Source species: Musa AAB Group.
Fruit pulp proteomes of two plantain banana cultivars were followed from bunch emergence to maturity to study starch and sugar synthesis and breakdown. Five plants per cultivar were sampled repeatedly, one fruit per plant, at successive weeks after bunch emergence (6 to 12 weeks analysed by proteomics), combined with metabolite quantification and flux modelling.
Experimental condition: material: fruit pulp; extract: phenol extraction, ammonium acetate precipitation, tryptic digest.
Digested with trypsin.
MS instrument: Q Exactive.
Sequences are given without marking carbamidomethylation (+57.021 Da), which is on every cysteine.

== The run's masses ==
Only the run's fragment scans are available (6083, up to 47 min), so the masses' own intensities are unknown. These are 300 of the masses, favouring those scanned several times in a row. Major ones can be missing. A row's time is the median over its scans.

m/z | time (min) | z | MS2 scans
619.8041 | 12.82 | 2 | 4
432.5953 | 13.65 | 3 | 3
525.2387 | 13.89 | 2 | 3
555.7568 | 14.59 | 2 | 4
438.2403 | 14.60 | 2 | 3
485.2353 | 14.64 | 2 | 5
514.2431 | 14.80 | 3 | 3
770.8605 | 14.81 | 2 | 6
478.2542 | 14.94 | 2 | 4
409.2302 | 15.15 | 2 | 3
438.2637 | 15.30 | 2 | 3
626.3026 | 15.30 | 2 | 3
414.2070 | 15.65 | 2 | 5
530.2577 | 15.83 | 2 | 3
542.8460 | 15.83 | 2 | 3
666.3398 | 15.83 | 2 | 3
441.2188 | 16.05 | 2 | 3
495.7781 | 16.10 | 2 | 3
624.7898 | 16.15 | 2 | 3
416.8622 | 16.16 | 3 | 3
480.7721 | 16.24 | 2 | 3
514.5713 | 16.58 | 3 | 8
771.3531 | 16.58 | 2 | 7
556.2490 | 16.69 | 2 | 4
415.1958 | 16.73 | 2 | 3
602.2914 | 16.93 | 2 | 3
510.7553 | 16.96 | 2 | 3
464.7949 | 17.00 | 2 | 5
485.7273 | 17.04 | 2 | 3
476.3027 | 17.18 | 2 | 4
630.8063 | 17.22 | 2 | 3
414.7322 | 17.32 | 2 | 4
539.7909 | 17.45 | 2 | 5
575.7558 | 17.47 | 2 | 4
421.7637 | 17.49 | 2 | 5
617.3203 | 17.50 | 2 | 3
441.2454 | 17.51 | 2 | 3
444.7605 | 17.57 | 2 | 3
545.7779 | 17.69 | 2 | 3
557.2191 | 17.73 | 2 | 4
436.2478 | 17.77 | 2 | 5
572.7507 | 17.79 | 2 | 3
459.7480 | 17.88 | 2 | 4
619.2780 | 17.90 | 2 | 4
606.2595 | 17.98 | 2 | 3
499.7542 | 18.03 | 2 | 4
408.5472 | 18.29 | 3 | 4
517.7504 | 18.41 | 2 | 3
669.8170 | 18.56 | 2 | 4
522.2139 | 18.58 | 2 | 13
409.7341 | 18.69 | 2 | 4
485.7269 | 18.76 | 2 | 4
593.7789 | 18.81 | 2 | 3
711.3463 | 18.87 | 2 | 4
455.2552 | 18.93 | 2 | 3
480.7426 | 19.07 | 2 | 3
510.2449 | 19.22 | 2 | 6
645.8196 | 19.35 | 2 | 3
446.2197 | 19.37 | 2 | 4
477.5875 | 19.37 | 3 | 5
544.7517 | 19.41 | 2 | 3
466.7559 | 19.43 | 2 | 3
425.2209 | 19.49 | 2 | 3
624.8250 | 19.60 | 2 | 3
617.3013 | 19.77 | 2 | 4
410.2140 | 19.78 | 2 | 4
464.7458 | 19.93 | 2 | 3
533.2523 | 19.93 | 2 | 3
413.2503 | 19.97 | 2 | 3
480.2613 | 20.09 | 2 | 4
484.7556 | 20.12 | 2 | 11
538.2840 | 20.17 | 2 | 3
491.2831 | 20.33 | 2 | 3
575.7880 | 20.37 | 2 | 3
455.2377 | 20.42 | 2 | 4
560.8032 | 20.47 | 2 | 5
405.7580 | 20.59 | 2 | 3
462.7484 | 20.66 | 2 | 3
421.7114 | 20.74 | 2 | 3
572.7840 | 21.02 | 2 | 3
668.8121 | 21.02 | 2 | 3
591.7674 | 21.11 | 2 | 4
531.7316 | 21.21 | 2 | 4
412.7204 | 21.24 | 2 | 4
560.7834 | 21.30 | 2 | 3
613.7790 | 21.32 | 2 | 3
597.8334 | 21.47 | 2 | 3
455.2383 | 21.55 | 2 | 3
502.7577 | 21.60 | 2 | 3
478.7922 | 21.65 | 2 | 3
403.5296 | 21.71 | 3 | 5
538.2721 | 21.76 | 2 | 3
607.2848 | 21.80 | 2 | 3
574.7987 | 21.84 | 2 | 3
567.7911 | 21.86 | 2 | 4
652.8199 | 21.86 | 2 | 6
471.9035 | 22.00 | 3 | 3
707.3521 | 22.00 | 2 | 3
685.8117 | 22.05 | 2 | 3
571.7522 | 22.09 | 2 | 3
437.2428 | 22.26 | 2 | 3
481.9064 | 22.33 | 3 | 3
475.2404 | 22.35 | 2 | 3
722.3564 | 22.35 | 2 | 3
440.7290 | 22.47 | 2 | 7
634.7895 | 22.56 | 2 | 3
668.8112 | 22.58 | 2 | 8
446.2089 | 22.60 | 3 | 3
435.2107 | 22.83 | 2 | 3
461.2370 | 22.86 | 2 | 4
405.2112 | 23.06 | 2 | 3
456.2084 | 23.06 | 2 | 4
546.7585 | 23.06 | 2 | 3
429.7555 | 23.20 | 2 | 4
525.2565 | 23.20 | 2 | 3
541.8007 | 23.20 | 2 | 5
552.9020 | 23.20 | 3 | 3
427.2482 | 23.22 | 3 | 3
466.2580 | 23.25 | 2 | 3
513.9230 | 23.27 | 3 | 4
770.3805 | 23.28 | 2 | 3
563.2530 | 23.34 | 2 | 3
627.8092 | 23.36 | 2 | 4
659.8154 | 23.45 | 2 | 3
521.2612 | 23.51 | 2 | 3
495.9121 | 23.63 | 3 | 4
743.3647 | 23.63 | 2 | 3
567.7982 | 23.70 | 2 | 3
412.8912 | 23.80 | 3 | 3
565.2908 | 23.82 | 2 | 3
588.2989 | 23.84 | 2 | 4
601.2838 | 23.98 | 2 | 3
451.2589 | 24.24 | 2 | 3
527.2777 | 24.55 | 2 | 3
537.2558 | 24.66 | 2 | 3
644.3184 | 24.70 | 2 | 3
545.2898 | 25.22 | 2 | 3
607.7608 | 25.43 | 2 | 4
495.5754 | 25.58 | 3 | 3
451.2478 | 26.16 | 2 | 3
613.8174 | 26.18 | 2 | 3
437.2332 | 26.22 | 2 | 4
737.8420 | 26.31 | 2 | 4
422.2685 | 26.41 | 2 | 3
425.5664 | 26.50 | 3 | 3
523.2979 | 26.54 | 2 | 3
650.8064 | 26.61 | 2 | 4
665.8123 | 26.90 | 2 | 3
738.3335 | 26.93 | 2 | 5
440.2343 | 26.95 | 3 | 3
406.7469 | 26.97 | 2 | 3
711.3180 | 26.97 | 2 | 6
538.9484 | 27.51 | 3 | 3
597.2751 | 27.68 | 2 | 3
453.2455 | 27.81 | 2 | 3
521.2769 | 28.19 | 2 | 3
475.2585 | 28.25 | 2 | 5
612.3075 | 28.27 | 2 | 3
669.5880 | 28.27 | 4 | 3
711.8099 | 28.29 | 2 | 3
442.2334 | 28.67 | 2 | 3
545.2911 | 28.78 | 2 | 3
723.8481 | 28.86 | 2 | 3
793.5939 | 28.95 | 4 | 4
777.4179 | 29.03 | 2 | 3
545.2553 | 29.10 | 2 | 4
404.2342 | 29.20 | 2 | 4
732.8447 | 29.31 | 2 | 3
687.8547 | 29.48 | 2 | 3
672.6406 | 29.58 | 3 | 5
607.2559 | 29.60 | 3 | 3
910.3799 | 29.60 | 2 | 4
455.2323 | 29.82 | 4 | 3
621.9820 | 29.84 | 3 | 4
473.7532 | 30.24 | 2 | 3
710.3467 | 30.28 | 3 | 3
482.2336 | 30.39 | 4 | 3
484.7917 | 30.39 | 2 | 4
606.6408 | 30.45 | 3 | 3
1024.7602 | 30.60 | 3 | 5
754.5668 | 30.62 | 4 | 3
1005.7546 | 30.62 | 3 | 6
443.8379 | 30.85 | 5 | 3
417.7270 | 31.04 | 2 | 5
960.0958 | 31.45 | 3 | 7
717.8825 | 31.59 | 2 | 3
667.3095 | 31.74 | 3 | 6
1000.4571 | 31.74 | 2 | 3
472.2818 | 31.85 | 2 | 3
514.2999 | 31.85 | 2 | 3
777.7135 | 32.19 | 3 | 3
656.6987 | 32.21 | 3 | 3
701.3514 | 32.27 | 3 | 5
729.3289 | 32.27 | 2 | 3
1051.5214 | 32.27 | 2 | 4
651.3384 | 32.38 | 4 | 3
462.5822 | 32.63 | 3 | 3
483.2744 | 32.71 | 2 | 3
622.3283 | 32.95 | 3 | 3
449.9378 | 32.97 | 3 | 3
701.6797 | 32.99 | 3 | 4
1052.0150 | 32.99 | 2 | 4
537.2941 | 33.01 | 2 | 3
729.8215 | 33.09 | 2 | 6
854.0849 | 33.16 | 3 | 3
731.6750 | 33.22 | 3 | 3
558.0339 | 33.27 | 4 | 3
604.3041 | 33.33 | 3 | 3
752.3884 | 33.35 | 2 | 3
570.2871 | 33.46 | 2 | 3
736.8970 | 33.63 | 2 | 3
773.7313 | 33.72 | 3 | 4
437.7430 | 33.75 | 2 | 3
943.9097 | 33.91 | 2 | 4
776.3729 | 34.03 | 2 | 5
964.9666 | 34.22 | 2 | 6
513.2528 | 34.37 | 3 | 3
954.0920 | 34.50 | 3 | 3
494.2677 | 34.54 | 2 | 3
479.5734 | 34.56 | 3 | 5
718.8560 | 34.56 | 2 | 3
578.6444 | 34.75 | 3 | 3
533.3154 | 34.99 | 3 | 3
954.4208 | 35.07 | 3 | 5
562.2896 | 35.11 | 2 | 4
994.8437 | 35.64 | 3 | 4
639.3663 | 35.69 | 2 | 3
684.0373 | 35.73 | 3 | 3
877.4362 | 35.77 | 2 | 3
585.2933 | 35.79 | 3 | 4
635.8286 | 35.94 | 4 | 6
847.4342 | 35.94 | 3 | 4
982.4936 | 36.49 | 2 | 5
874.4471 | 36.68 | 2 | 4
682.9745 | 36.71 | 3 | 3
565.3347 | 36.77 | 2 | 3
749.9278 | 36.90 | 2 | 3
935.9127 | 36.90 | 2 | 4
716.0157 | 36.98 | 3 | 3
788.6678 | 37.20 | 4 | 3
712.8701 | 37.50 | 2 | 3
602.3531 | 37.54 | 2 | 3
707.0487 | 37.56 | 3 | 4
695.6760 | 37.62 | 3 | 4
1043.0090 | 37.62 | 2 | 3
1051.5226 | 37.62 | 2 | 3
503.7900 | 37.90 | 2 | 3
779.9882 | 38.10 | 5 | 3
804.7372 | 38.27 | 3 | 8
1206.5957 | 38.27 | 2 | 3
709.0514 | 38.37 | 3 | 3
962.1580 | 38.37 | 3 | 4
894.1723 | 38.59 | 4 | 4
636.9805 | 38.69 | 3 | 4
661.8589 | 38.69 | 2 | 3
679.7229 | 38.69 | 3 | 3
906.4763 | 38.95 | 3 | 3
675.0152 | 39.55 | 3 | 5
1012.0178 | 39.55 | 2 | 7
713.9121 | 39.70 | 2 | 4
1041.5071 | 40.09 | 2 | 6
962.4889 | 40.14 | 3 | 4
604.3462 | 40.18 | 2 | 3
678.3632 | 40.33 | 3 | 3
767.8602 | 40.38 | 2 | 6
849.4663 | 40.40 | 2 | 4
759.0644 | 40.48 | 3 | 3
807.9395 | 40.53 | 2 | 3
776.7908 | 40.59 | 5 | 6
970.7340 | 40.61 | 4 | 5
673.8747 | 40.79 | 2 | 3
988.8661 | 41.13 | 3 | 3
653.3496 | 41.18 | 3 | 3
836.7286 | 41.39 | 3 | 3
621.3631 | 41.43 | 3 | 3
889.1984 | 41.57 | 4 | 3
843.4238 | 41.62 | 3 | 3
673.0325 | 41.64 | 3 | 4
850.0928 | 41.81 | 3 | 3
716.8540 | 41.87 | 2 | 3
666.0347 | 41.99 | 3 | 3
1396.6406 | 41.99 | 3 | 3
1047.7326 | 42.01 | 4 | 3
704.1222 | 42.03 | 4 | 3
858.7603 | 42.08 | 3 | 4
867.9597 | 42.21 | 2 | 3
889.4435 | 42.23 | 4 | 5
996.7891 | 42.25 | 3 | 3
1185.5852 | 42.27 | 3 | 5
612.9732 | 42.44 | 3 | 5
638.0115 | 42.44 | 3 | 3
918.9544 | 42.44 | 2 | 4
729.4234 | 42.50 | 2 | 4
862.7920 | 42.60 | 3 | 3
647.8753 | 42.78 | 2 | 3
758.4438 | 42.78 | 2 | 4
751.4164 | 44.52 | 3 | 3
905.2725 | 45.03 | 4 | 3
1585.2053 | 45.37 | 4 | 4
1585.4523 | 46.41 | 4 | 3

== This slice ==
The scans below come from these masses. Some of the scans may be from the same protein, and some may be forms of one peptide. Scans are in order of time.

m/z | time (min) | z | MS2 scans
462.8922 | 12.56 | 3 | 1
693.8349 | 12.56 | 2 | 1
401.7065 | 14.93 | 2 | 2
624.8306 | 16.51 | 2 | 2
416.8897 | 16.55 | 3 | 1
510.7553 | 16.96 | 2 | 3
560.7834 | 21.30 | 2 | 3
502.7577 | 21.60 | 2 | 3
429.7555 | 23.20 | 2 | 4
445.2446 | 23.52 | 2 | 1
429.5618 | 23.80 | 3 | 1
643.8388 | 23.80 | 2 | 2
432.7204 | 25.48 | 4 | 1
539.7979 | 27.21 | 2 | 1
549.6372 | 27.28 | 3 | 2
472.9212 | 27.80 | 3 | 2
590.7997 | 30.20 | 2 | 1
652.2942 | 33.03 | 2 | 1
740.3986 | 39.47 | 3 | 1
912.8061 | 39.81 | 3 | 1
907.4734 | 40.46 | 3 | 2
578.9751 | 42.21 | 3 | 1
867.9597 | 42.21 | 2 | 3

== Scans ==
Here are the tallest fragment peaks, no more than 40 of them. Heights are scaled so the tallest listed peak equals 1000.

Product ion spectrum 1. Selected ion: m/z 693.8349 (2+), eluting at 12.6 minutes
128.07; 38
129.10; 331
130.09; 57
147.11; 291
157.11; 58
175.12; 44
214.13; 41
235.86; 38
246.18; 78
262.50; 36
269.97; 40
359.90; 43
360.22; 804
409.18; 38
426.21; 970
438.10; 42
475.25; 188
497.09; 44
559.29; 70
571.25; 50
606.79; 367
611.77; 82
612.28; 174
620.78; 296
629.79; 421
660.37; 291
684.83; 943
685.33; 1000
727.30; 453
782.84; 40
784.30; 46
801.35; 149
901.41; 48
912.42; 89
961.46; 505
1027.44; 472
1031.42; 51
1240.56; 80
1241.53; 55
Annotated peaks:
mz,ion
129.10,y1-H2O
130.09,y1-NH3
147.11,y1
214.13,b2
246.18,y2
360.22,y4
409.18,b4-NH3
426.21,b4
475.25,y5
571.25,b12^2
606.79,y13-H2O^2
611.77,b13-H2O^2
612.28,b6
620.78,b13^2
660.37,y7
684.83,precursor-H2O^2
685.33,precursor-NH3^2
727.30,b7
912.42,b9
961.46,y10
1027.44,b10
1240.56,b13
Proposed sequence: RGPDGEDGKDGGVK
Confidence: very high
From: (wild Malaysian banana) hypothetical protein (GSMUA_324010.1, A0A804KYL6, Musa acuminata)

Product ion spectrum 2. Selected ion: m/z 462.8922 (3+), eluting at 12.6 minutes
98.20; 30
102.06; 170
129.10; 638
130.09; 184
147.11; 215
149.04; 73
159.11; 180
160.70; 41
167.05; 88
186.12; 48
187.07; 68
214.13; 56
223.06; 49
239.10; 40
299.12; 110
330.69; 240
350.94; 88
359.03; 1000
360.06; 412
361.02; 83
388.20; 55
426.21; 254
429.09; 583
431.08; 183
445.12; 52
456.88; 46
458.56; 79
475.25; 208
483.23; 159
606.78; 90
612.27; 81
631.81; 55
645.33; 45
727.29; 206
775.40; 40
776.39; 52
Same neutral mass as scan 1, at another charge and at about the same time. The peaks in common include scan 1's b2, b4, b6, b7, y1 and y5.
Annotated peaks:
mz,ion
102.06,immonium E
129.10,y1-H2O
130.09,y1-NH3
147.11,y1
214.13,b2
330.69,y7^2
388.20,y8^2
426.21,b4
456.88,precursor-H2O^3
475.25,y5
483.23,b5
606.78,y13-H2O^2
612.27,b6
727.29,b7
775.40,y8
Proposed sequence: RGPDGEDGKDGGVK
Confidence: very high
From: (wild Malaysian banana) hypothetical protein (GSMUA_324010.1, A0A804KYL6, Musa acuminata)

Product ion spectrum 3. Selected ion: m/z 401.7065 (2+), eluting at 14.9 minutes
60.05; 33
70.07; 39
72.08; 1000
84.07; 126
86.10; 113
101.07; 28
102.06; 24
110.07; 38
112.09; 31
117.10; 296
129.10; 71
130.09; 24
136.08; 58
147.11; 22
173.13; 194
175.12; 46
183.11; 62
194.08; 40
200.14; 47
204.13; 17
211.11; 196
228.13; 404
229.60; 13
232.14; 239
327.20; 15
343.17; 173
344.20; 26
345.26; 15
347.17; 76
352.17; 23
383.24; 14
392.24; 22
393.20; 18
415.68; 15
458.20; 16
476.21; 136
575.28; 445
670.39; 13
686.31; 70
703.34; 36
Annotated peaks:
mz,ion
72.08,immonium V
101.07,immonium Q
102.06,immonium E
112.09,immonium R-NH3
175.12,y1
200.14,a2
211.11,b2-NH3
228.13,b2
229.60,y4-H2O^2
232.14,y2
327.20,b3
343.17,y6-H2O^2
347.17,y3
352.17,y6^2
458.20,y4-H2O
476.21,y4
575.28,y5
686.31,y6-NH3
703.34,y6
Proposed sequence: VQVEDGR
Confidence: very high
From: (wild Malaysian banana) hypothetical protein (GSMUA_324010.1, A0A804KYL6, Musa acuminata)

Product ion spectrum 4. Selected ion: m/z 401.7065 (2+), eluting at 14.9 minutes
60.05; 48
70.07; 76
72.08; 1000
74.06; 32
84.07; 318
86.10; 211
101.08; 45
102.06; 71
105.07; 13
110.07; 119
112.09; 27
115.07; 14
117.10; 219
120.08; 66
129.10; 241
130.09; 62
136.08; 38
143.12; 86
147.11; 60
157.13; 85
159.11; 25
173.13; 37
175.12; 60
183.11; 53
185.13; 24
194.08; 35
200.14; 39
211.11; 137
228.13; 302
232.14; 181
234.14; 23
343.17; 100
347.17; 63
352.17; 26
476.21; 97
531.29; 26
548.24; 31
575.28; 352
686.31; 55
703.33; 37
Same precursor as scan 3 and at about the same time. Recurring here: that scan's b2, y1, y2, y3, y4, y5, y6 and y6^2.
Annotated peaks:
mz,ion
72.08,immonium V
102.06,immonium E
112.09,immonium R-NH3
175.12,y1
200.14,a2
211.11,b2-NH3
228.13,b2
232.14,y2
343.17,y6-H2O^2
347.17,y3
352.17,y6^2
476.21,y4
575.28,y5
686.31,y6-NH3
703.33,y6
Proposed sequence: VQVEDGR
Confidence: very high
From: (wild Malaysian banana) hypothetical protein (GSMUA_324010.1, A0A804KYL6, Musa acuminata)

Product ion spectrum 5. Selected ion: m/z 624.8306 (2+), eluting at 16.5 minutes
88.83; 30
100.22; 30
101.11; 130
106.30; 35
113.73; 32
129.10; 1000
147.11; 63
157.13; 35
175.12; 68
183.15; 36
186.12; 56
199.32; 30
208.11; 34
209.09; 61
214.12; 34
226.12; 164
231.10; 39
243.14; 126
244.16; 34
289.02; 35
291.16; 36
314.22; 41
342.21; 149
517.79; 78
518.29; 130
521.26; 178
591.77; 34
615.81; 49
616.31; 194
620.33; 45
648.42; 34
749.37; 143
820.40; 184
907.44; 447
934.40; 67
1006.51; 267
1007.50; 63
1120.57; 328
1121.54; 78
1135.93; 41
Annotated peaks:
mz,ion
101.11,a1
175.12,y1
186.12,internal-NV-CO
214.12,internal-NV
226.12,b2-NH3
243.14,b2
314.22,a3
342.21,b3
521.26,y5
616.31,precursor-NH3^2
620.33,y6
749.37,y7
820.40,y8
907.44,y9
1006.51,y10
1120.57,y11
Proposed sequence: KNVSAEVASSTR
Confidence: very high
From: (wild Malaysian banana) hypothetical protein (GSMUA_243240.1, A0A804KNA3, Musa acuminata)

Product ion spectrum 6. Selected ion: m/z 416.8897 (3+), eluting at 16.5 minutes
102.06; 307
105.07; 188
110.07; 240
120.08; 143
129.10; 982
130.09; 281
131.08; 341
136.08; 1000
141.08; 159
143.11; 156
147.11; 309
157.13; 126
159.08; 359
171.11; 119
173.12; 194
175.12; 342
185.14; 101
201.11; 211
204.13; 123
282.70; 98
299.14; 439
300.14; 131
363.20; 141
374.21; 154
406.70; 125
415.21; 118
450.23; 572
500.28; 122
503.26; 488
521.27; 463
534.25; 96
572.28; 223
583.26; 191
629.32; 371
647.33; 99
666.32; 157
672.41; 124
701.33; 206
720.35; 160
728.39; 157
Annotated peaks:
mz,ion
102.06,immonium E
175.12,y1
363.20,y3
450.23,y4
500.28,b5
503.26,y5-H2O
521.27,y5
629.32,b6
728.39,b7
Proposed sequence: KNVSAEVASSTR
Confidence: very high
From: (wild Malaysian banana) hypothetical protein (GSMUA_243240.1, A0A804KNA3, Musa acuminata)

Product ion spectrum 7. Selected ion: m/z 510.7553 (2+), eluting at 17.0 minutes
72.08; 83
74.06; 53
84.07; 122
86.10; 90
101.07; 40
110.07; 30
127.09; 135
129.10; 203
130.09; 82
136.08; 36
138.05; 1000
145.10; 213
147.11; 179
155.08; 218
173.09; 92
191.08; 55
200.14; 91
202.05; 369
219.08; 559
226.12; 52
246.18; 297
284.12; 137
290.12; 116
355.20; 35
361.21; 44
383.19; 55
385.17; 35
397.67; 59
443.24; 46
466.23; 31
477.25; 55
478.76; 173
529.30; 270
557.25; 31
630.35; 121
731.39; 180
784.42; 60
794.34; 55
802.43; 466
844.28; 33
Annotated peaks:
mz,ion
72.08,immonium V
74.06,immonium T
129.10,y1-H2O
130.09,y1-NH3
147.11,y1
155.08,b2-CH4SO
191.08,a2
219.08,b2
226.12,b3-CH4SO
246.18,y2
284.12,internal-PAD
290.12,b3
361.21,y3
383.19,internal-PADV
385.17,internal-TPAD
466.23,y9-H2O^2
478.76,precursor-CH4SO^2
529.30,y5
630.35,y6
731.39,y7
784.42,y8-H2O
802.43,y8
Proposed sequence: AM[+15.9949]ATTPADVK
Confidence: very high
From: (wild Malaysian banana) hypothetical protein (GSMUA_324010.1, A0A804KYL6, Musa acuminata)

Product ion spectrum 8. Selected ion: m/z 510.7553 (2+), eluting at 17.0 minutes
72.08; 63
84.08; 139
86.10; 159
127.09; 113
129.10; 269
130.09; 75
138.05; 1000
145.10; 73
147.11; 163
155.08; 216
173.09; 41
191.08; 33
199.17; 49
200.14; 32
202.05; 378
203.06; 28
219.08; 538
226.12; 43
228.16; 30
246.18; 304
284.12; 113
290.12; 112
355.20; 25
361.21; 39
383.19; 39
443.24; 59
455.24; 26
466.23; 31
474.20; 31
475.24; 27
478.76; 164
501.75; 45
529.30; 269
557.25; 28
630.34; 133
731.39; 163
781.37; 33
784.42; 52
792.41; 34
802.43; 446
Same precursor as scan 7 and at about the same time. Shared peaks include scan 7's b3, y1, y2, y3, y5, y6, y7 and y8.
Annotated peaks:
mz,ion
72.08,immonium V
129.10,y1-H2O
145.10,internal-AT-CO
147.11,y1
155.08,b2-CH4SO
173.09,internal-AT
191.08,a2
219.08,b2
226.12,b3-CH4SO
246.18,y2
284.12,internal-PAD
290.12,b3
361.21,y3
383.19,internal-PADV
443.24,y9-CH4SO^2
466.23,y9-H2O^2
474.20,b5-H2O
475.24,y9^2
478.76,precursor-CH4SO^2
501.75,precursor-H2O^2
529.30,y5
630.34,y6
731.39,y7
784.42,y8-H2O
802.43,y8
Proposed sequence: AM[+15.9949]ATTPADVK
Confidence: very high
From: (wild Malaysian banana) hypothetical protein (GSMUA_324010.1, A0A804KYL6, Musa acuminata)

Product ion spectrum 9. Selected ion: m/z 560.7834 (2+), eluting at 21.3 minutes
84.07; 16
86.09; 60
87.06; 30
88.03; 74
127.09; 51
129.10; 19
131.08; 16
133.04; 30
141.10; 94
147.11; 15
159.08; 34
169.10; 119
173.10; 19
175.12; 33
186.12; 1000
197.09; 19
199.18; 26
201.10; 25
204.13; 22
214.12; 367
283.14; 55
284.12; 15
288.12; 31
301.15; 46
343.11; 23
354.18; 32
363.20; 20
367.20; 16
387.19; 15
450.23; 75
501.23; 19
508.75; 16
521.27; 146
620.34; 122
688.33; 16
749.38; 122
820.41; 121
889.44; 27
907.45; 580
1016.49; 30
Relative to scan 5, the neutral mass is about 128.09 Da lighter. Shared peaks include scan 5's y1, y5, y6, y7, y8 and y9. Moved by the same mass: that scan's b3 to 214.12 (b2 here).
Annotated peaks:
mz,ion
175.12,y1
186.12,a2
197.09,b2-NH3
214.12,b2
283.14,b3-H2O
284.12,b3-NH3
288.12,internal-SAE
301.15,b3
354.18,b4-H2O
363.20,y3
387.19,internal-VSAE
450.23,y4
501.23,b5
521.27,y5
620.34,y6
749.38,y7
820.41,y8
889.44,y9-H2O
907.45,y9
Proposed sequence: NVSAEVASSTR
Confidence: very high
From: (wild Malaysian banana) hypothetical protein (GSMUA_243240.1, A0A804KNA3, Musa acuminata)

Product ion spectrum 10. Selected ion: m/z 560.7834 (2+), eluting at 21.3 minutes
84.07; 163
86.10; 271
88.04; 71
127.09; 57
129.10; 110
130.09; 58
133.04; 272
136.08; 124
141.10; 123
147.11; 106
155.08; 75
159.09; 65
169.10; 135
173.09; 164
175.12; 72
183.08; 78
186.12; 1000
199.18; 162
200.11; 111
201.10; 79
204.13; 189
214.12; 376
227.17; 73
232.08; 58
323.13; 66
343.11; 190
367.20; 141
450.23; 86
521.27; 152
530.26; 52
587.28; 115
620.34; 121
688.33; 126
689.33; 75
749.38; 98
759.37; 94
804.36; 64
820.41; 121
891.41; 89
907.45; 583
Same precursor as scan 9 and at about the same time. The peaks in common include that scan's b2, y1, y4, y5, y6, y7, y8 and y9.
Annotated peaks:
mz,ion
175.12,y1
186.12,a2
214.12,b2
450.23,y4
521.27,y5
620.34,y6
749.38,y7
820.41,y8
907.45,y9
Proposed sequence: NVSAEVASSTR
Confidence: very high
From: (wild Malaysian banana) hypothetical protein (GSMUA_243240.1, A0A804KNA3, Musa acuminata)

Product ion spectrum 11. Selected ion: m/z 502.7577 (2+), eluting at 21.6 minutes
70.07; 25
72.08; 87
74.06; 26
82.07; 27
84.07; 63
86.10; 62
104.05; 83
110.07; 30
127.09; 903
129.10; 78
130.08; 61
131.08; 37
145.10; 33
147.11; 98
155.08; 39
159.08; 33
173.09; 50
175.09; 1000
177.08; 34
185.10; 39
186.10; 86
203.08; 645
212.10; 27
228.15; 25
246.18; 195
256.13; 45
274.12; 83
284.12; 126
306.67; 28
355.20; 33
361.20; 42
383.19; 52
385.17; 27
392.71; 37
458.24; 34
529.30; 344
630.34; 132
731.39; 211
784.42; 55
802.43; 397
Relative to scan 7, the neutral mass is about 16.00 Da lighter. The peaks in common include that scan's y1, y2, y5, y6, y7 and y8. Moved by the same mass: that scan's b2 to 203.08, b3 to 274.12.
Annotated peaks:
mz,ion
70.07,immonium P
72.08,immonium V
74.06,immonium T
104.05,immonium M
129.10,y1-H2O
145.10,internal-AT-CO
147.11,y1
173.09,internal-AT
175.09,a2
203.08,b2
246.18,y2
274.12,b3
284.12,internal-PAD
306.67,y6-H2O^2
383.19,internal-PADV
385.17,internal-TPAD
392.71,y8-H2O^2
458.24,y9-H2O^2
529.30,y5
630.34,y6
731.39,y7
784.42,y8-H2O
802.43,y8
Proposed sequence: AMATTPADVK
Confidence: very high
From: (wild Malaysian banana) hypothetical protein (GSMUA_324010.1, A0A804KYL6, Musa acuminata)

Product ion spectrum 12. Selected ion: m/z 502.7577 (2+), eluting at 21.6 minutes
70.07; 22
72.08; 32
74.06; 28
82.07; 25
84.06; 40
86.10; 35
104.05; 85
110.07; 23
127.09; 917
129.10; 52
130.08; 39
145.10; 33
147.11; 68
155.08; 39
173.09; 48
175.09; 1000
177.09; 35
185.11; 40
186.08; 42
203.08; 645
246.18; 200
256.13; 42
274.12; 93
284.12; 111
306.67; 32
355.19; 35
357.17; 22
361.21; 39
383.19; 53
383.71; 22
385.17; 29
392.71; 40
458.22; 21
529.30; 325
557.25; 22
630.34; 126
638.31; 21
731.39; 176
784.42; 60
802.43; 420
The same precursor as scan 11 and at about the same time. Recurring here: that scan's b2, b3, y1, y2, y5, y6, y7 and y8.
Annotated peaks:
mz,ion
70.07,immonium P
72.08,immonium V
74.06,immonium T
104.05,immonium M
129.10,y1-H2O
145.10,internal-AT-CO
147.11,y1
155.08,internal-AT-H2O
173.09,internal-AT
175.09,a2
203.08,b2
246.18,y2
274.12,b3
284.12,internal-PAD
306.67,y6-H2O^2
361.21,y3
383.19,internal-PADV
385.17,internal-TPAD
392.71,y8-H2O^2
529.30,y5
630.34,y6
731.39,y7
784.42,y8-H2O
802.43,y8
Proposed sequence: AMATTPADVK
Confidence: very high
From: (wild Malaysian banana) hypothetical protein (GSMUA_324010.1, A0A804KYL6, Musa acuminata)

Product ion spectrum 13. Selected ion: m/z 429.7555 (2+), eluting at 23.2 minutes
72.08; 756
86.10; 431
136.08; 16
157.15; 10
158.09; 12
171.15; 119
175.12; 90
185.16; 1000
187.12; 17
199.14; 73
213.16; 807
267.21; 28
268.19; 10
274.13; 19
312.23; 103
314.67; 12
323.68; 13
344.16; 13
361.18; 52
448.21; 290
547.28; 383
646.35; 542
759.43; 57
Annotated peaks:
mz,ion
72.08,immonium V
86.10,immonium L/I
158.09,y1-NH3
171.15,internal-VV-CO
175.12,y1
185.16,a2
199.14,internal-VV
213.16,b2
312.23,b3
314.67,y6-H2O^2
323.68,y6^2
344.16,y3-NH3
361.18,y3
448.21,y4
547.28,y5
646.35,y6
759.43,y7
Proposed sequence: VLVVSGER
Confidence: very high
From: (wild Malaysian banana) hypothetical protein (GSMUA_324010.1, A0A804KYL6, Musa acuminata)

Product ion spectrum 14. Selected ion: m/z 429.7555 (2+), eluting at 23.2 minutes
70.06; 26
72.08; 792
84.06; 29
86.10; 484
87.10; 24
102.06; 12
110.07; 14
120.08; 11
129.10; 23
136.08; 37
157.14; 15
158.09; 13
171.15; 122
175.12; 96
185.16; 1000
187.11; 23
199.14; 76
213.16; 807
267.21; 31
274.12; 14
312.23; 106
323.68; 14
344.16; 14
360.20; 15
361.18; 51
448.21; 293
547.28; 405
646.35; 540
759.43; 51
Same precursor as scan 13 and at about the same time. The peaks in common include scan 13's b3, y1, y3, y4, y5, y6, y6^2 and y7.
Annotated peaks:
mz,ion
72.08,immonium V
86.10,immonium L/I
102.06,immonium E
158.09,y1-NH3
171.15,internal-VV-CO
175.12,y1
185.16,a2
199.14,internal-VV
213.16,b2
312.23,b3
323.68,y6^2
344.16,y3-NH3
361.18,y3
448.21,y4
547.28,y5
646.35,y6
759.43,y7
Proposed sequence: VLVVSGER
Confidence: very high
From: (wild Malaysian banana) hypothetical protein (GSMUA_324010.1, A0A804KYL6, Musa acuminata)

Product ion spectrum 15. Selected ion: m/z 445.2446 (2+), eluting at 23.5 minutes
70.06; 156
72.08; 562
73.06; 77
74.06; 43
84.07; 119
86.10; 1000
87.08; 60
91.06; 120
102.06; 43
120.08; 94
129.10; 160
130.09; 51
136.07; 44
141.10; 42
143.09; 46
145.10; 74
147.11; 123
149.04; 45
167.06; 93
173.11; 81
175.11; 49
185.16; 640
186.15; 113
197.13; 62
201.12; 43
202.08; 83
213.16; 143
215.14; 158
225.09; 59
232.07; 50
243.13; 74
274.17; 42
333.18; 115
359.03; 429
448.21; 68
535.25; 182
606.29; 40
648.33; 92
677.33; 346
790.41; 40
Annotated peaks:
mz,ion
72.08,immonium V
86.10,immonium L/I
102.06,immonium E
129.10,y1-H2O
130.09,y1-NH3
147.11,y1
213.16,b2
232.07,internal-AC
333.18,y3
606.29,y5
677.33,y6
790.41,y7
Proposed sequence: VIACIGEK
Confidence: very high
From: (wild Malaysian banana) hypothetical protein (GSMUA_243240.1, A0A804KNA3, Musa acuminata)

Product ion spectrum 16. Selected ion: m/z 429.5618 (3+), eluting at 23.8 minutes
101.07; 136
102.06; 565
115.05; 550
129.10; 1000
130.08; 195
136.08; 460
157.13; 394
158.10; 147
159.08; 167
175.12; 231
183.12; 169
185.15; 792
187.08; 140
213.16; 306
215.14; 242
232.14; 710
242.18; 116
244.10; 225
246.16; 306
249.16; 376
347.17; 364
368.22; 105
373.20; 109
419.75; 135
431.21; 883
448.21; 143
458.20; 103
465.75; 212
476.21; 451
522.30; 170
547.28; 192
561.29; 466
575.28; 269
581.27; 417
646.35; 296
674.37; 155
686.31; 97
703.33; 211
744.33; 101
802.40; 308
Compared with scan 3, this peptide measures about 484.27 Da heavier. The peaks in common include that scan's y1, y2, y3, y4, y5 and y6.
Annotated peaks:
mz,ion
102.06,immonium E
175.12,y1
232.14,y2
347.17,y3
458.20,y4-H2O
465.75,y8^2
476.21,y4
522.30,y9^2
575.28,y5
686.31,y6-NH3
703.33,y6
802.40,y7
Proposed sequence: GGEIKVQVEDGR
Confidence: very high
From: (wild Malaysian banana) hypothetical protein (GSMUA_324010.1, A0A804KYL6, Musa acuminata)

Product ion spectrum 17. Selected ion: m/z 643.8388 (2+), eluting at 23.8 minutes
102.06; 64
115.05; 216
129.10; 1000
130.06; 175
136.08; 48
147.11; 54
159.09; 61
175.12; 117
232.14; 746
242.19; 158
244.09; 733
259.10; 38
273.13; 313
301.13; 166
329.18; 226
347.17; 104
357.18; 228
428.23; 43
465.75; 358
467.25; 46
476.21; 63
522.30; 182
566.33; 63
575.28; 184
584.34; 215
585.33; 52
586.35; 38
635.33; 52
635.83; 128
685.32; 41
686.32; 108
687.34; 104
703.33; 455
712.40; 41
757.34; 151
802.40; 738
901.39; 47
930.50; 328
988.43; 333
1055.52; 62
Same neutral mass as scan 16, at another charge and at about the same time. Shared peaks include that scan's y2, y3, y4, y5, y6, y7, y8^2 and y9^2.
Annotated peaks:
mz,ion
102.06,immonium E
115.05,b2
175.12,y1
232.14,y2
242.19,internal-IK
244.09,b3
329.18,a4
347.17,y3
357.18,b4
465.75,y8^2
476.21,y4
522.30,y9^2
566.33,b6-H2O
575.28,y5
584.34,b6
635.33,precursor-NH3^2
685.32,y6-H2O
686.32,y6-NH3
703.33,y6
712.40,b7
802.40,y7
930.50,y8
1055.52,b10
Proposed sequence: GGEIKVQVEDGR
Confidence: very high
From: (wild Malaysian banana) hypothetical protein (GSMUA_324010.1, A0A804KYL6, Musa acuminata)

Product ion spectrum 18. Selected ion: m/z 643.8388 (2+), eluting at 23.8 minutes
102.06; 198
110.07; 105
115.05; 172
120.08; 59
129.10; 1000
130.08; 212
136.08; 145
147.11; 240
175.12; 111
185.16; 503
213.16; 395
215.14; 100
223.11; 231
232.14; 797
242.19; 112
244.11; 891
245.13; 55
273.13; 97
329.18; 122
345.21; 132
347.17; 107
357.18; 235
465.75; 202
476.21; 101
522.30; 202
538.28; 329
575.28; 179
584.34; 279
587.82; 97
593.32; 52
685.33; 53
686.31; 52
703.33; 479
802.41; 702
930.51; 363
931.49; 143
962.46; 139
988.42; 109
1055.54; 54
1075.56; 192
Same precursor as scan 17 and at about the same time. Recurring here: that scan's y3, y4, y5, y6, y7, y8, y8^2 and y9^2.
Annotated peaks:
mz,ion
102.06,immonium E
115.05,b2
175.12,y1
232.14,y2
242.19,internal-IK
329.18,a4
347.17,y3
357.18,b4
465.75,y8^2
476.21,y4
522.30,y9^2
575.28,y5
584.34,b6
685.33,y6-H2O
686.31,y6-NH3
703.33,y6
802.41,y7
930.51,y8
1055.54,b10
Proposed sequence: GGEIKVQVEDGR
Confidence: very high
From: (wild Malaysian banana) hypothetical protein (GSMUA_324010.1, A0A804KYL6, Musa acuminata)

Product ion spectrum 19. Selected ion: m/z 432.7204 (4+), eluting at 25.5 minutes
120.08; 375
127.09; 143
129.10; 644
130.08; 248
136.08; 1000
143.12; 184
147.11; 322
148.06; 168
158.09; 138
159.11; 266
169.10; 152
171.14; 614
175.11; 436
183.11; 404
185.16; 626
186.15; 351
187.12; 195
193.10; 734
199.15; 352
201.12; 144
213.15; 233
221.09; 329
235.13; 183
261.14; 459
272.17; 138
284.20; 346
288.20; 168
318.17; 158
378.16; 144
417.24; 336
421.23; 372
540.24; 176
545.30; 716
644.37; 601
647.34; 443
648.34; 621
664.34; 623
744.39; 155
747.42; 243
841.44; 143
Annotated peaks:
mz,ion
136.08,immonium Y
158.09,y1-NH3
272.17,y2
378.16,b3
421.23,y7^2
647.34,y5
744.39,y6
841.44,y7
Proposed sequence: VDYAPGGLNPPHTHPR
Confidence: high
From: Germin-like protein (GSMUA_348460.1, A0A8D7EWU8, Musa acuminata)

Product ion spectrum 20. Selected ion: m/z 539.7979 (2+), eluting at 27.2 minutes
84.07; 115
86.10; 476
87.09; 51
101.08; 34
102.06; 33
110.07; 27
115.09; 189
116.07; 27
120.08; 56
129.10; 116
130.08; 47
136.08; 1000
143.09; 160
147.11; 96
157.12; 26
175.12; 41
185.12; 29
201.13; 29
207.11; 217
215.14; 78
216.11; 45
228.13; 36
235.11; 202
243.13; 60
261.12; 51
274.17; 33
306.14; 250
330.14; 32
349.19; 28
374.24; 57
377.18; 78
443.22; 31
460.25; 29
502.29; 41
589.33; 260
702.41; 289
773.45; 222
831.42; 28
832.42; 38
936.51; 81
Annotated peaks:
mz,ion
86.10,immonium L/I
115.09,a2
130.08,y1-NH3
136.08,immonium Y
201.13,internal-LS
207.11,internal-AY-CO
228.13,internal-NL
235.11,internal-AY
306.14,b3
330.14,internal-SQN
349.19,a4
374.24,y3
377.18,b4
443.22,internal-LSQN
460.25,y8-NH3^2
502.29,y4
589.33,y5
702.41,y6
773.45,y7
936.51,y8
Proposed sequence: AAYALSQNLK
Confidence: very high
From: (wild Malaysian banana) hypothetical protein (GSMUA_243240.1, A0A804KNA3, Musa acuminata)

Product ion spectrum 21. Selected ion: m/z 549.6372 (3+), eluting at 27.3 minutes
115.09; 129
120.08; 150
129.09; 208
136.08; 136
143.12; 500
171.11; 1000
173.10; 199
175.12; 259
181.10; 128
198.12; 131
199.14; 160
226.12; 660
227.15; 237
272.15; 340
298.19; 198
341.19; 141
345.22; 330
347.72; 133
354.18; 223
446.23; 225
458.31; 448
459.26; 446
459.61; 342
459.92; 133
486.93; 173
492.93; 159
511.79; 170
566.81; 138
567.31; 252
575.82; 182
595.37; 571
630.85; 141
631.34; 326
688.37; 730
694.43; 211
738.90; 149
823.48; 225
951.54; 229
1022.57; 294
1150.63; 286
Annotated peaks:
mz,ion
143.12,a2
171.11,b2
175.12,y1
298.19,y5^2
345.22,y3
347.72,y6^2
354.18,internal-PQQ
458.31,y4
492.93,y13^3
511.79,y9^2
566.81,y10-H2O^2
567.31,y10-NH3^2
575.82,y10^2
595.37,y5
630.85,y11-H2O^2
631.34,y11-NH3^2
688.37,y12^2
694.43,y6
738.90,y13^2
823.48,y7
951.54,y8
1022.57,y9
1150.63,y10
Proposed sequence: VATPQQAQEVHLAVR
Confidence: very high
From: (wild Malaysian banana) hypothetical protein (GSMUA_243240.1, A0A804KNA3, Musa acuminata)

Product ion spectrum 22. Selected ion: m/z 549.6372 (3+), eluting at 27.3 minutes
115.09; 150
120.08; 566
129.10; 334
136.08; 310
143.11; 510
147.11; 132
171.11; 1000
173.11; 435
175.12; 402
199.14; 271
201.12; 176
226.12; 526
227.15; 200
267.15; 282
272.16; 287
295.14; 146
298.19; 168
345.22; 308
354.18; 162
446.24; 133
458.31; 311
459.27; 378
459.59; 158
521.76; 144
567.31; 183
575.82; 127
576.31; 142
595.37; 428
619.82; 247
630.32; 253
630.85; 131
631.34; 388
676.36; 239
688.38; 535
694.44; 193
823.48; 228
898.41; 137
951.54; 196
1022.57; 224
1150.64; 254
Same precursor as scan 21 and at about the same time. The peaks in common include that scan's y5^2, y6, y7, y8, y9, y10, y10^2 and y12^2.
Annotated peaks:
mz,ion
171.11,b2
173.11,y3^2
175.12,y1
272.16,b3
298.19,y5^2
345.22,y3
354.18,internal-PQQ
458.31,y4
567.31,y10-NH3^2
575.82,y10^2
595.37,y5
630.85,y11-H2O^2
631.34,y11-NH3^2
688.38,y12^2
694.44,y6
823.48,y7
951.54,y8
1022.57,y9
1150.64,y10
Proposed sequence: VATPQQAQEVHLAVR
Confidence: very high
From: (wild Malaysian banana) hypothetical protein (GSMUA_243240.1, A0A804KNA3, Musa acuminata)

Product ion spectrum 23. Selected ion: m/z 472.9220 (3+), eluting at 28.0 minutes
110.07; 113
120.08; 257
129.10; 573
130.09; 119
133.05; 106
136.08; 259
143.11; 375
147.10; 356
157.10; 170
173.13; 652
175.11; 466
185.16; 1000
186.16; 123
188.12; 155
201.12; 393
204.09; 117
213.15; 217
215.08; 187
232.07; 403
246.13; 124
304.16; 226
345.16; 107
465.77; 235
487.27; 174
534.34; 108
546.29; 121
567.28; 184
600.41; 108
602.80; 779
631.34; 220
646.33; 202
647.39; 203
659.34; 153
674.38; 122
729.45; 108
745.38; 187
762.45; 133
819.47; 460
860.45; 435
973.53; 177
Annotated peaks:
mz,ion
185.16,a2
304.16,y2
345.16,internal-IAC
487.27,y8^2
546.29,y4
567.28,y9^2
602.80,y10^2
659.34,y11^2
674.38,y5
860.45,y7
973.53,y8
Proposed sequence: VIACIGEKLEER
Confidence: very high
From: (wild Malaysian banana) hypothetical protein (GSMUA_243240.1, A0A804KNA3, Musa acuminata)

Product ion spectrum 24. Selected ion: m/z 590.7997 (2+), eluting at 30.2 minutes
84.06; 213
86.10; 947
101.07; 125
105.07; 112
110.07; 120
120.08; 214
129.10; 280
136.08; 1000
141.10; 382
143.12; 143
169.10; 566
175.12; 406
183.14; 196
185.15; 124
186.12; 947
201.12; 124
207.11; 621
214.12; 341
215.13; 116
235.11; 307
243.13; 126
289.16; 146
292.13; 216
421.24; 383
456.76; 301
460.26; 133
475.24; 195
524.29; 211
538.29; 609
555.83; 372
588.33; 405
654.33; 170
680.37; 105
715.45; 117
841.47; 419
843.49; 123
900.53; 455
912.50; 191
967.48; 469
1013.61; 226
Annotated peaks:
mz,ion
120.08,immonium F
175.12,y1
186.12,a2
214.12,b2
475.24,y9-H2O^2
680.37,y6
967.48,y9
Proposed sequence: NVSAEVASFTR
Confidence: high
From: a variant or close relative of (wild Malaysian banana) hypothetical protein (GSMUA_243240.1, A0A804KNA3, Musa acuminata)

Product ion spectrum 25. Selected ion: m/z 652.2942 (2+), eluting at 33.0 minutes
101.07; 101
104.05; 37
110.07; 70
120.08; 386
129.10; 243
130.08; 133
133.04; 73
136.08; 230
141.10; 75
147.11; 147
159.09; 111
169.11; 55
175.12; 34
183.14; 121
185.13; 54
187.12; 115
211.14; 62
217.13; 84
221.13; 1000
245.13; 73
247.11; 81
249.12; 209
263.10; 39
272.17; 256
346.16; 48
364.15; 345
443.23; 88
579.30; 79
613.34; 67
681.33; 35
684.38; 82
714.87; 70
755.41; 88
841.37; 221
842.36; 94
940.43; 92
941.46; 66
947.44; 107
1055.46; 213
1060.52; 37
Annotated peaks:
mz,ion
101.07,immonium Q
104.05,immonium M
120.08,immonium F
129.10,y1-H2O
133.04,immonium C(cam)
147.11,y1
221.13,a2
249.12,b2
263.10,internal-FD
364.15,b3
681.33,y5
841.37,y6
940.43,y7
1055.46,y8
Proposed sequence: TFDVCFQQMK
Confidence: very high
From: (wild Malaysian banana) hypothetical protein (GSMUA_243240.1, A0A804KNA3, Musa acuminata)

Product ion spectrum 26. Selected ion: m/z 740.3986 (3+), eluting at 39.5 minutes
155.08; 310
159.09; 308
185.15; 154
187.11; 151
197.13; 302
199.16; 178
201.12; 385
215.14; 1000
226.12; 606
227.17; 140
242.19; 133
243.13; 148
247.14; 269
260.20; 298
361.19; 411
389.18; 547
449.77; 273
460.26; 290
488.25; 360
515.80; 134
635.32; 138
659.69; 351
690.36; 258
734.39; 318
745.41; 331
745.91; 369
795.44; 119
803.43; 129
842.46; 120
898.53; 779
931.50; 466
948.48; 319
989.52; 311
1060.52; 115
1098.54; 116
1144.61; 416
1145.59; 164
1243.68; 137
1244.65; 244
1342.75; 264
Annotated peaks:
mz,ion
215.14,a2
226.12,internal-PGA
242.19,y2-H2O
243.13,b2
260.20,y2
389.18,internal-PGAY
449.77,y9^2
488.25,internal-PGAYV
635.32,internal-PGAYVF
659.69,y19^3
734.39,precursor-H2O^3
745.41,y14^2
745.91,y14^2 isotope
898.53,y9
931.50,y18-H2O^2
1144.61,y11
1243.68,y12
1342.75,y13
Proposed sequence: ELPGAYVFVVDMPGLKGGEIK
Confidence: high
From: (wild Malaysian banana) hypothetical protein (GSMUA_324010.1, A0A804KYL6, Musa acuminata)

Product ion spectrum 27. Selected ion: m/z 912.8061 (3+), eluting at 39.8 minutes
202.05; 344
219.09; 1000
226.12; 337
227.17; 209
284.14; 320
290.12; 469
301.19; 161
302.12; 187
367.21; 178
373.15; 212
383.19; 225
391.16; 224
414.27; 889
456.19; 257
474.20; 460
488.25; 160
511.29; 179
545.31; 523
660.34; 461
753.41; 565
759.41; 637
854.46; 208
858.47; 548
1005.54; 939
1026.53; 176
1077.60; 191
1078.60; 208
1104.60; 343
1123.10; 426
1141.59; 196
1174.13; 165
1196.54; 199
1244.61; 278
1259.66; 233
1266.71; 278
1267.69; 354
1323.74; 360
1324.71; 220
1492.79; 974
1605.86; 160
Annotated peaks:
mz,ion
226.12,b3-CH4SO
290.12,b3
373.15,b4-H2O
383.19,internal-PADV
391.16,b4
414.27,y4
474.20,b5-H2O
488.25,internal-PGAYV
511.29,internal-PADVK
545.31,y5
660.34,y6
759.41,y7
858.47,y8
1005.54,y9
1104.60,y10
1123.10,y21^2
1244.61,b12
1259.66,y24^2
1267.69,y11
1492.79,y14
1605.86,y15
Proposed sequence: AM[+15.9949]ATTPADVKELPGAYVFVVDMPGLK
Confidence: very high
From: (wild Malaysian banana) hypothetical protein (GSMUA_324010.1, A0A804KYL6, Musa acuminata)

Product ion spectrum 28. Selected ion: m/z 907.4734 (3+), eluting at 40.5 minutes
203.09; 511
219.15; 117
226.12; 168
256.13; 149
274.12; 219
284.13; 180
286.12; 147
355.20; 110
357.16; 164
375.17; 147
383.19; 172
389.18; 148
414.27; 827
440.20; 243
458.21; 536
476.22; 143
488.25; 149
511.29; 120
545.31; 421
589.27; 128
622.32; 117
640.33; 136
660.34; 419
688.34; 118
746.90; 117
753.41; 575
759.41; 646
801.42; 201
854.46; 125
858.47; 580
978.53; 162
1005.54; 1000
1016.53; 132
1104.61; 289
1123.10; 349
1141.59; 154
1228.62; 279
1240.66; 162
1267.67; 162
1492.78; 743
Relative to scan 27, the neutral mass is about 16.00 Da lighter. The peaks in common include that scan's y6, y7, y8, y9, y10, y11, y14 and y21^2. Shifted by that mass: scan 27's b3 to 274.12, b4 to 375.17, b12 to 1228.62.
Annotated peaks:
mz,ion
203.09,b2
226.12,internal-PGA
274.12,b3
286.12,internal-MPG
357.16,b4-H2O
375.17,b4
383.19,internal-PADV
389.18,internal-PGAY
414.27,y4
458.21,b5-H2O
476.22,b5
488.25,internal-PGAYV
511.29,internal-PADVK
545.31,y5
640.33,internal-PADVKE
660.34,y6
746.90,y14^2
759.41,y7
858.47,y8
1005.54,y9
1104.61,y10
1123.10,y21^2
1228.62,b12
1267.67,y11
1492.78,y14
Proposed sequence: AMATTPADVKELPGAYVFVVDMPGLK
Confidence: very high
From: (wild Malaysian banana) hypothetical protein (GSMUA_324010.1, A0A804KYL6, Musa acuminata)

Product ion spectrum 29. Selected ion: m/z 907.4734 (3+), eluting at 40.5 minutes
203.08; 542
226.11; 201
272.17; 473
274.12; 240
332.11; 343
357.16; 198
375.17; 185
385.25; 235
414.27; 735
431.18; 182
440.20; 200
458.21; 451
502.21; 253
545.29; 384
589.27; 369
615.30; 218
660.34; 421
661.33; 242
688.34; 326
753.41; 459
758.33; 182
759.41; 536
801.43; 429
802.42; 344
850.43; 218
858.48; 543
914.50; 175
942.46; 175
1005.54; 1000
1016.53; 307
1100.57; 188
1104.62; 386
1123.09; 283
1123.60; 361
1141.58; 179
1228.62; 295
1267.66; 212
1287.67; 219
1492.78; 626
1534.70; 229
Same precursor as scan 28 and at about the same time. The peaks in common include scan 28's y6, y7, y8, y9, y10, y11, y14 and y21^2.
Annotated peaks:
mz,ion
203.08,b2
274.12,b3
357.16,b4-H2O
375.17,b4
414.27,y4
458.21,b5-H2O
660.34,y6
759.41,y7
858.48,y8
1005.54,y9
1104.62,y10
1123.09,y21^2
1228.62,b12
1267.66,y11
1492.78,y14
Proposed sequence: AMATTPADVKELPGAYVFVVDMPGLK
Confidence: very high
From: (wild Malaysian banana) hypothetical protein (GSMUA_324010.1, A0A804KYL6, Musa acuminata)

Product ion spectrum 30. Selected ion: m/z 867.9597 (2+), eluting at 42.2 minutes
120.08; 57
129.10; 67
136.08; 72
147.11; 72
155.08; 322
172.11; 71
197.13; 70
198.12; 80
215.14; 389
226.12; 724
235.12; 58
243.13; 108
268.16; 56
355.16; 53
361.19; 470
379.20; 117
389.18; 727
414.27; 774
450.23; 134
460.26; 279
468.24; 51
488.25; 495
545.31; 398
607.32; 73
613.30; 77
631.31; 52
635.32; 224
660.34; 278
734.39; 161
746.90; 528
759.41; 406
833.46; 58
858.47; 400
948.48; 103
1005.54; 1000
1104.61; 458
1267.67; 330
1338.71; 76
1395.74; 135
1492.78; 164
Compared with scan 26, the neutral mass is about 484.27 Da lighter. Shared peaks include that scan's b2. Moved by the same mass: that scan's y9 to 414.27 (y4 here), y11 to 660.34 (y6 here), y12 to 759.41 (y7 here), y13 to 858.47 (y8 here).
Annotated peaks:
mz,ion
120.08,immonium F
136.08,immonium Y
147.11,y1
155.08,internal-PG
215.14,a2
226.12,internal-PGA
243.13,b2
268.16,internal-LPG
379.20,b4-H2O
389.18,internal-PGAY
414.27,y4
450.23,b5-H2O
468.24,b5
488.25,internal-PGAYV
545.31,y5
613.30,b6-H2O
631.31,b6
635.32,internal-PGAYVF
660.34,y6
746.90,y14^2
759.41,y7
858.47,y8
1005.54,y9
1104.61,y10
1267.67,y11
1338.71,y12
1395.74,y13
1492.78,y14
Proposed sequence: ELPGAYVFVVDMPGLK
Confidence: very high
From: (wild Malaysian banana) hypothetical protein (GSMUA_324010.1, A0A804KYL6, Musa acuminata)

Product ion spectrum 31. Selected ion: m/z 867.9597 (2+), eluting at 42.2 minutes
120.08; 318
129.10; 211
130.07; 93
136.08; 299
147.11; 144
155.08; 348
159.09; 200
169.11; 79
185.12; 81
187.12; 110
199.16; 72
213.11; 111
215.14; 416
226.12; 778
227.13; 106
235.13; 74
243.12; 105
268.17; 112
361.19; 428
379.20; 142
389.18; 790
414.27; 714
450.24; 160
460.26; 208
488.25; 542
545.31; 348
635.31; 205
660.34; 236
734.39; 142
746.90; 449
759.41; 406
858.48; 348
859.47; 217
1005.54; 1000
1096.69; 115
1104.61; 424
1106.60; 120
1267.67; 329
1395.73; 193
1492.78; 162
The same precursor as scan 30 and at about the same time. The peaks in common include that scan's y7, y8, y9, y10, y11, y13, y14 and y14^2.
Annotated peaks:
mz,ion
120.08,immonium F
129.10,y1-H2O
136.08,immonium Y
147.11,y1
155.08,internal-PG
215.14,a2
226.12,internal-PGA
268.17,internal-LPG
379.20,b4-H2O
389.18,internal-PGAY
414.27,y4
450.24,b5-H2O
488.25,internal-PGAYV
545.31,y5
660.34,y6
746.90,y14^2
759.41,y7
858.48,y8
1005.54,y9
1104.61,y10
1267.67,y11
1395.73,y13
1492.78,y14
Proposed sequence: ELPGAYVFVVDMPGLK
Confidence: very high
From: (wild Malaysian banana) hypothetical protein (GSMUA_324010.1, A0A804KYL6, Musa acuminata)

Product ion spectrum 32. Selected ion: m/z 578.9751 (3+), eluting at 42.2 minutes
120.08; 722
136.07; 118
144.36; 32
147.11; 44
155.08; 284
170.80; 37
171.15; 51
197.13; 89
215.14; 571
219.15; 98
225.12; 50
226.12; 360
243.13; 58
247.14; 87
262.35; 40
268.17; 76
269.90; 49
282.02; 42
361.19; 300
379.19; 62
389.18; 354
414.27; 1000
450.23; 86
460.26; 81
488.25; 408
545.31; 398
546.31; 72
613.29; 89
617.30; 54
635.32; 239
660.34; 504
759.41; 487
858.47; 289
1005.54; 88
The same neutral mass as scan 30, at another charge and at about the same time. Shared peaks include scan 30's b2, y1, y4, y5, y6, y7, y8 and y9.
Annotated peaks:
mz,ion
120.08,immonium F
136.07,immonium Y
147.11,y1
155.08,internal-PG
215.14,a2
219.15,internal-VF-CO
225.12,b2-H2O
226.12,internal-PGA
243.13,b2
247.14,internal-VF
268.17,internal-LPG
379.19,b4-H2O
389.18,internal-PGAY
414.27,y4
450.23,b5-H2O
488.25,internal-PGAYV
545.31,y5
613.29,b6-H2O
635.32,internal-PGAYVF
660.34,y6
759.41,y7
858.47,y8
1005.54,y9
Proposed sequence: ELPGAYVFVVDMPGLK
Confidence: very high
From: (wild Malaysian banana) hypothetical protein (GSMUA_324010.1, A0A804KYL6, Musa acuminata)

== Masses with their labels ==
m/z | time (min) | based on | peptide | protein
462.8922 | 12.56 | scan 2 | RGPDGEDGKDGGVK | (wild Malaysian banana) hypothetical protein (A0A804KYL6)
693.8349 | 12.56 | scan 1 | RGPDGEDGKDGGVK | (wild Malaysian banana) hypothetical protein (A0A804KYL6)
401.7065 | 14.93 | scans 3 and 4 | VQVEDGR | (wild Malaysian banana) hypothetical protein (A0A804KYL6)
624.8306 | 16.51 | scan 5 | KNVSAEVASSTR | (wild Malaysian banana) hypothetical protein (A0A804KNA3)
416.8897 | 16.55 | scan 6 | KNVSAEVASSTR | (wild Malaysian banana) hypothetical protein (A0A804KNA3)
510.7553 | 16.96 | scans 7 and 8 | AM[+15.9949]ATTPADVK | (wild Malaysian banana) hypothetical protein (A0A804KYL6)
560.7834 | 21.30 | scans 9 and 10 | NVSAEVASSTR | (wild Malaysian banana) hypothetical protein (A0A804KNA3)
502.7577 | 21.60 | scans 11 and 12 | AMATTPADVK | (wild Malaysian banana) hypothetical protein (A0A804KYL6)
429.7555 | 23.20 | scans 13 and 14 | VLVVSGER | (wild Malaysian banana) hypothetical protein (A0A804KYL6)
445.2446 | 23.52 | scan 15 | VIACIGEK | (wild Malaysian banana) hypothetical protein (A0A804KNA3)
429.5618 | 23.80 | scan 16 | GGEIKVQVEDGR | (wild Malaysian banana) hypothetical protein (A0A804KYL6)
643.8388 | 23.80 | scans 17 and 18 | GGEIKVQVEDGR | (wild Malaysian banana) hypothetical protein (A0A804KYL6)
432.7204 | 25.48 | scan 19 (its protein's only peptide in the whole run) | VDYAPGGLNPPHTHPR | Germin-like protein (A0A8D7EWU8) (rests on one peptide)
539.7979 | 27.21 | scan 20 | AAYALSQNLK | (wild Malaysian banana) hypothetical protein (A0A804KNA3)
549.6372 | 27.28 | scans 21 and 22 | VATPQQAQEVHLAVR | (wild Malaysian banana) hypothetical protein (A0A804KNA3)
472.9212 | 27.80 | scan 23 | VIACIGEKLEER | (wild Malaysian banana) hypothetical protein (A0A804KNA3)
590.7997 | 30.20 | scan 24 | NVSAEVASFTR | a variant or close relative of (wild Malaysian banana) hypothetical protein (A0A804KNA3)
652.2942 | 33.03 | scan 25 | TFDVCFQQMK | (wild Malaysian banana) hypothetical protein (A0A804KNA3)
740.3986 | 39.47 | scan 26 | ELPGAYVFVVDMPGLKGGEIK | (wild Malaysian banana) hypothetical protein (A0A804KYL6)
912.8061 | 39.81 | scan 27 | AM[+15.9949]ATTPADVKELPGAYVFVVDMPGLK | (wild Malaysian banana) hypothetical protein (A0A804KYL6)
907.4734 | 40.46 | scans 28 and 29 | AMATTPADVKELPGAYVFVVDMPGLK | (wild Malaysian banana) hypothetical protein (A0A804KYL6)
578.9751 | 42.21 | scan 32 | ELPGAYVFVVDMPGLK | (wild Malaysian banana) hypothetical protein (A0A804KYL6)
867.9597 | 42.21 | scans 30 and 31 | ELPGAYVFVVDMPGLK | (wild Malaysian banana) hypothetical protein (A0A804KYL6)

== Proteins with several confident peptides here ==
- Scans 1, 2, 3, 4, 7, 8, 11, 12, 13, 14, 16, 17, 18, 26, 27, 28, 29, 30, 31 and 32: 8 peptides of (wild Malaysian banana) hypothetical protein (GSMUA_324010.1, A0A804KYL6, Musa acuminata). These scans cover residues 43-88 and 90-103 of its 161 residues.
- Scans 5, 6, 9, 10, 15, 20, 21, 22, 23, 24 and 25: 8 peptides of (wild Malaysian banana) hypothetical protein (GSMUA_243240.1, A0A804KNA3, Musa acuminata) or of its close relatives.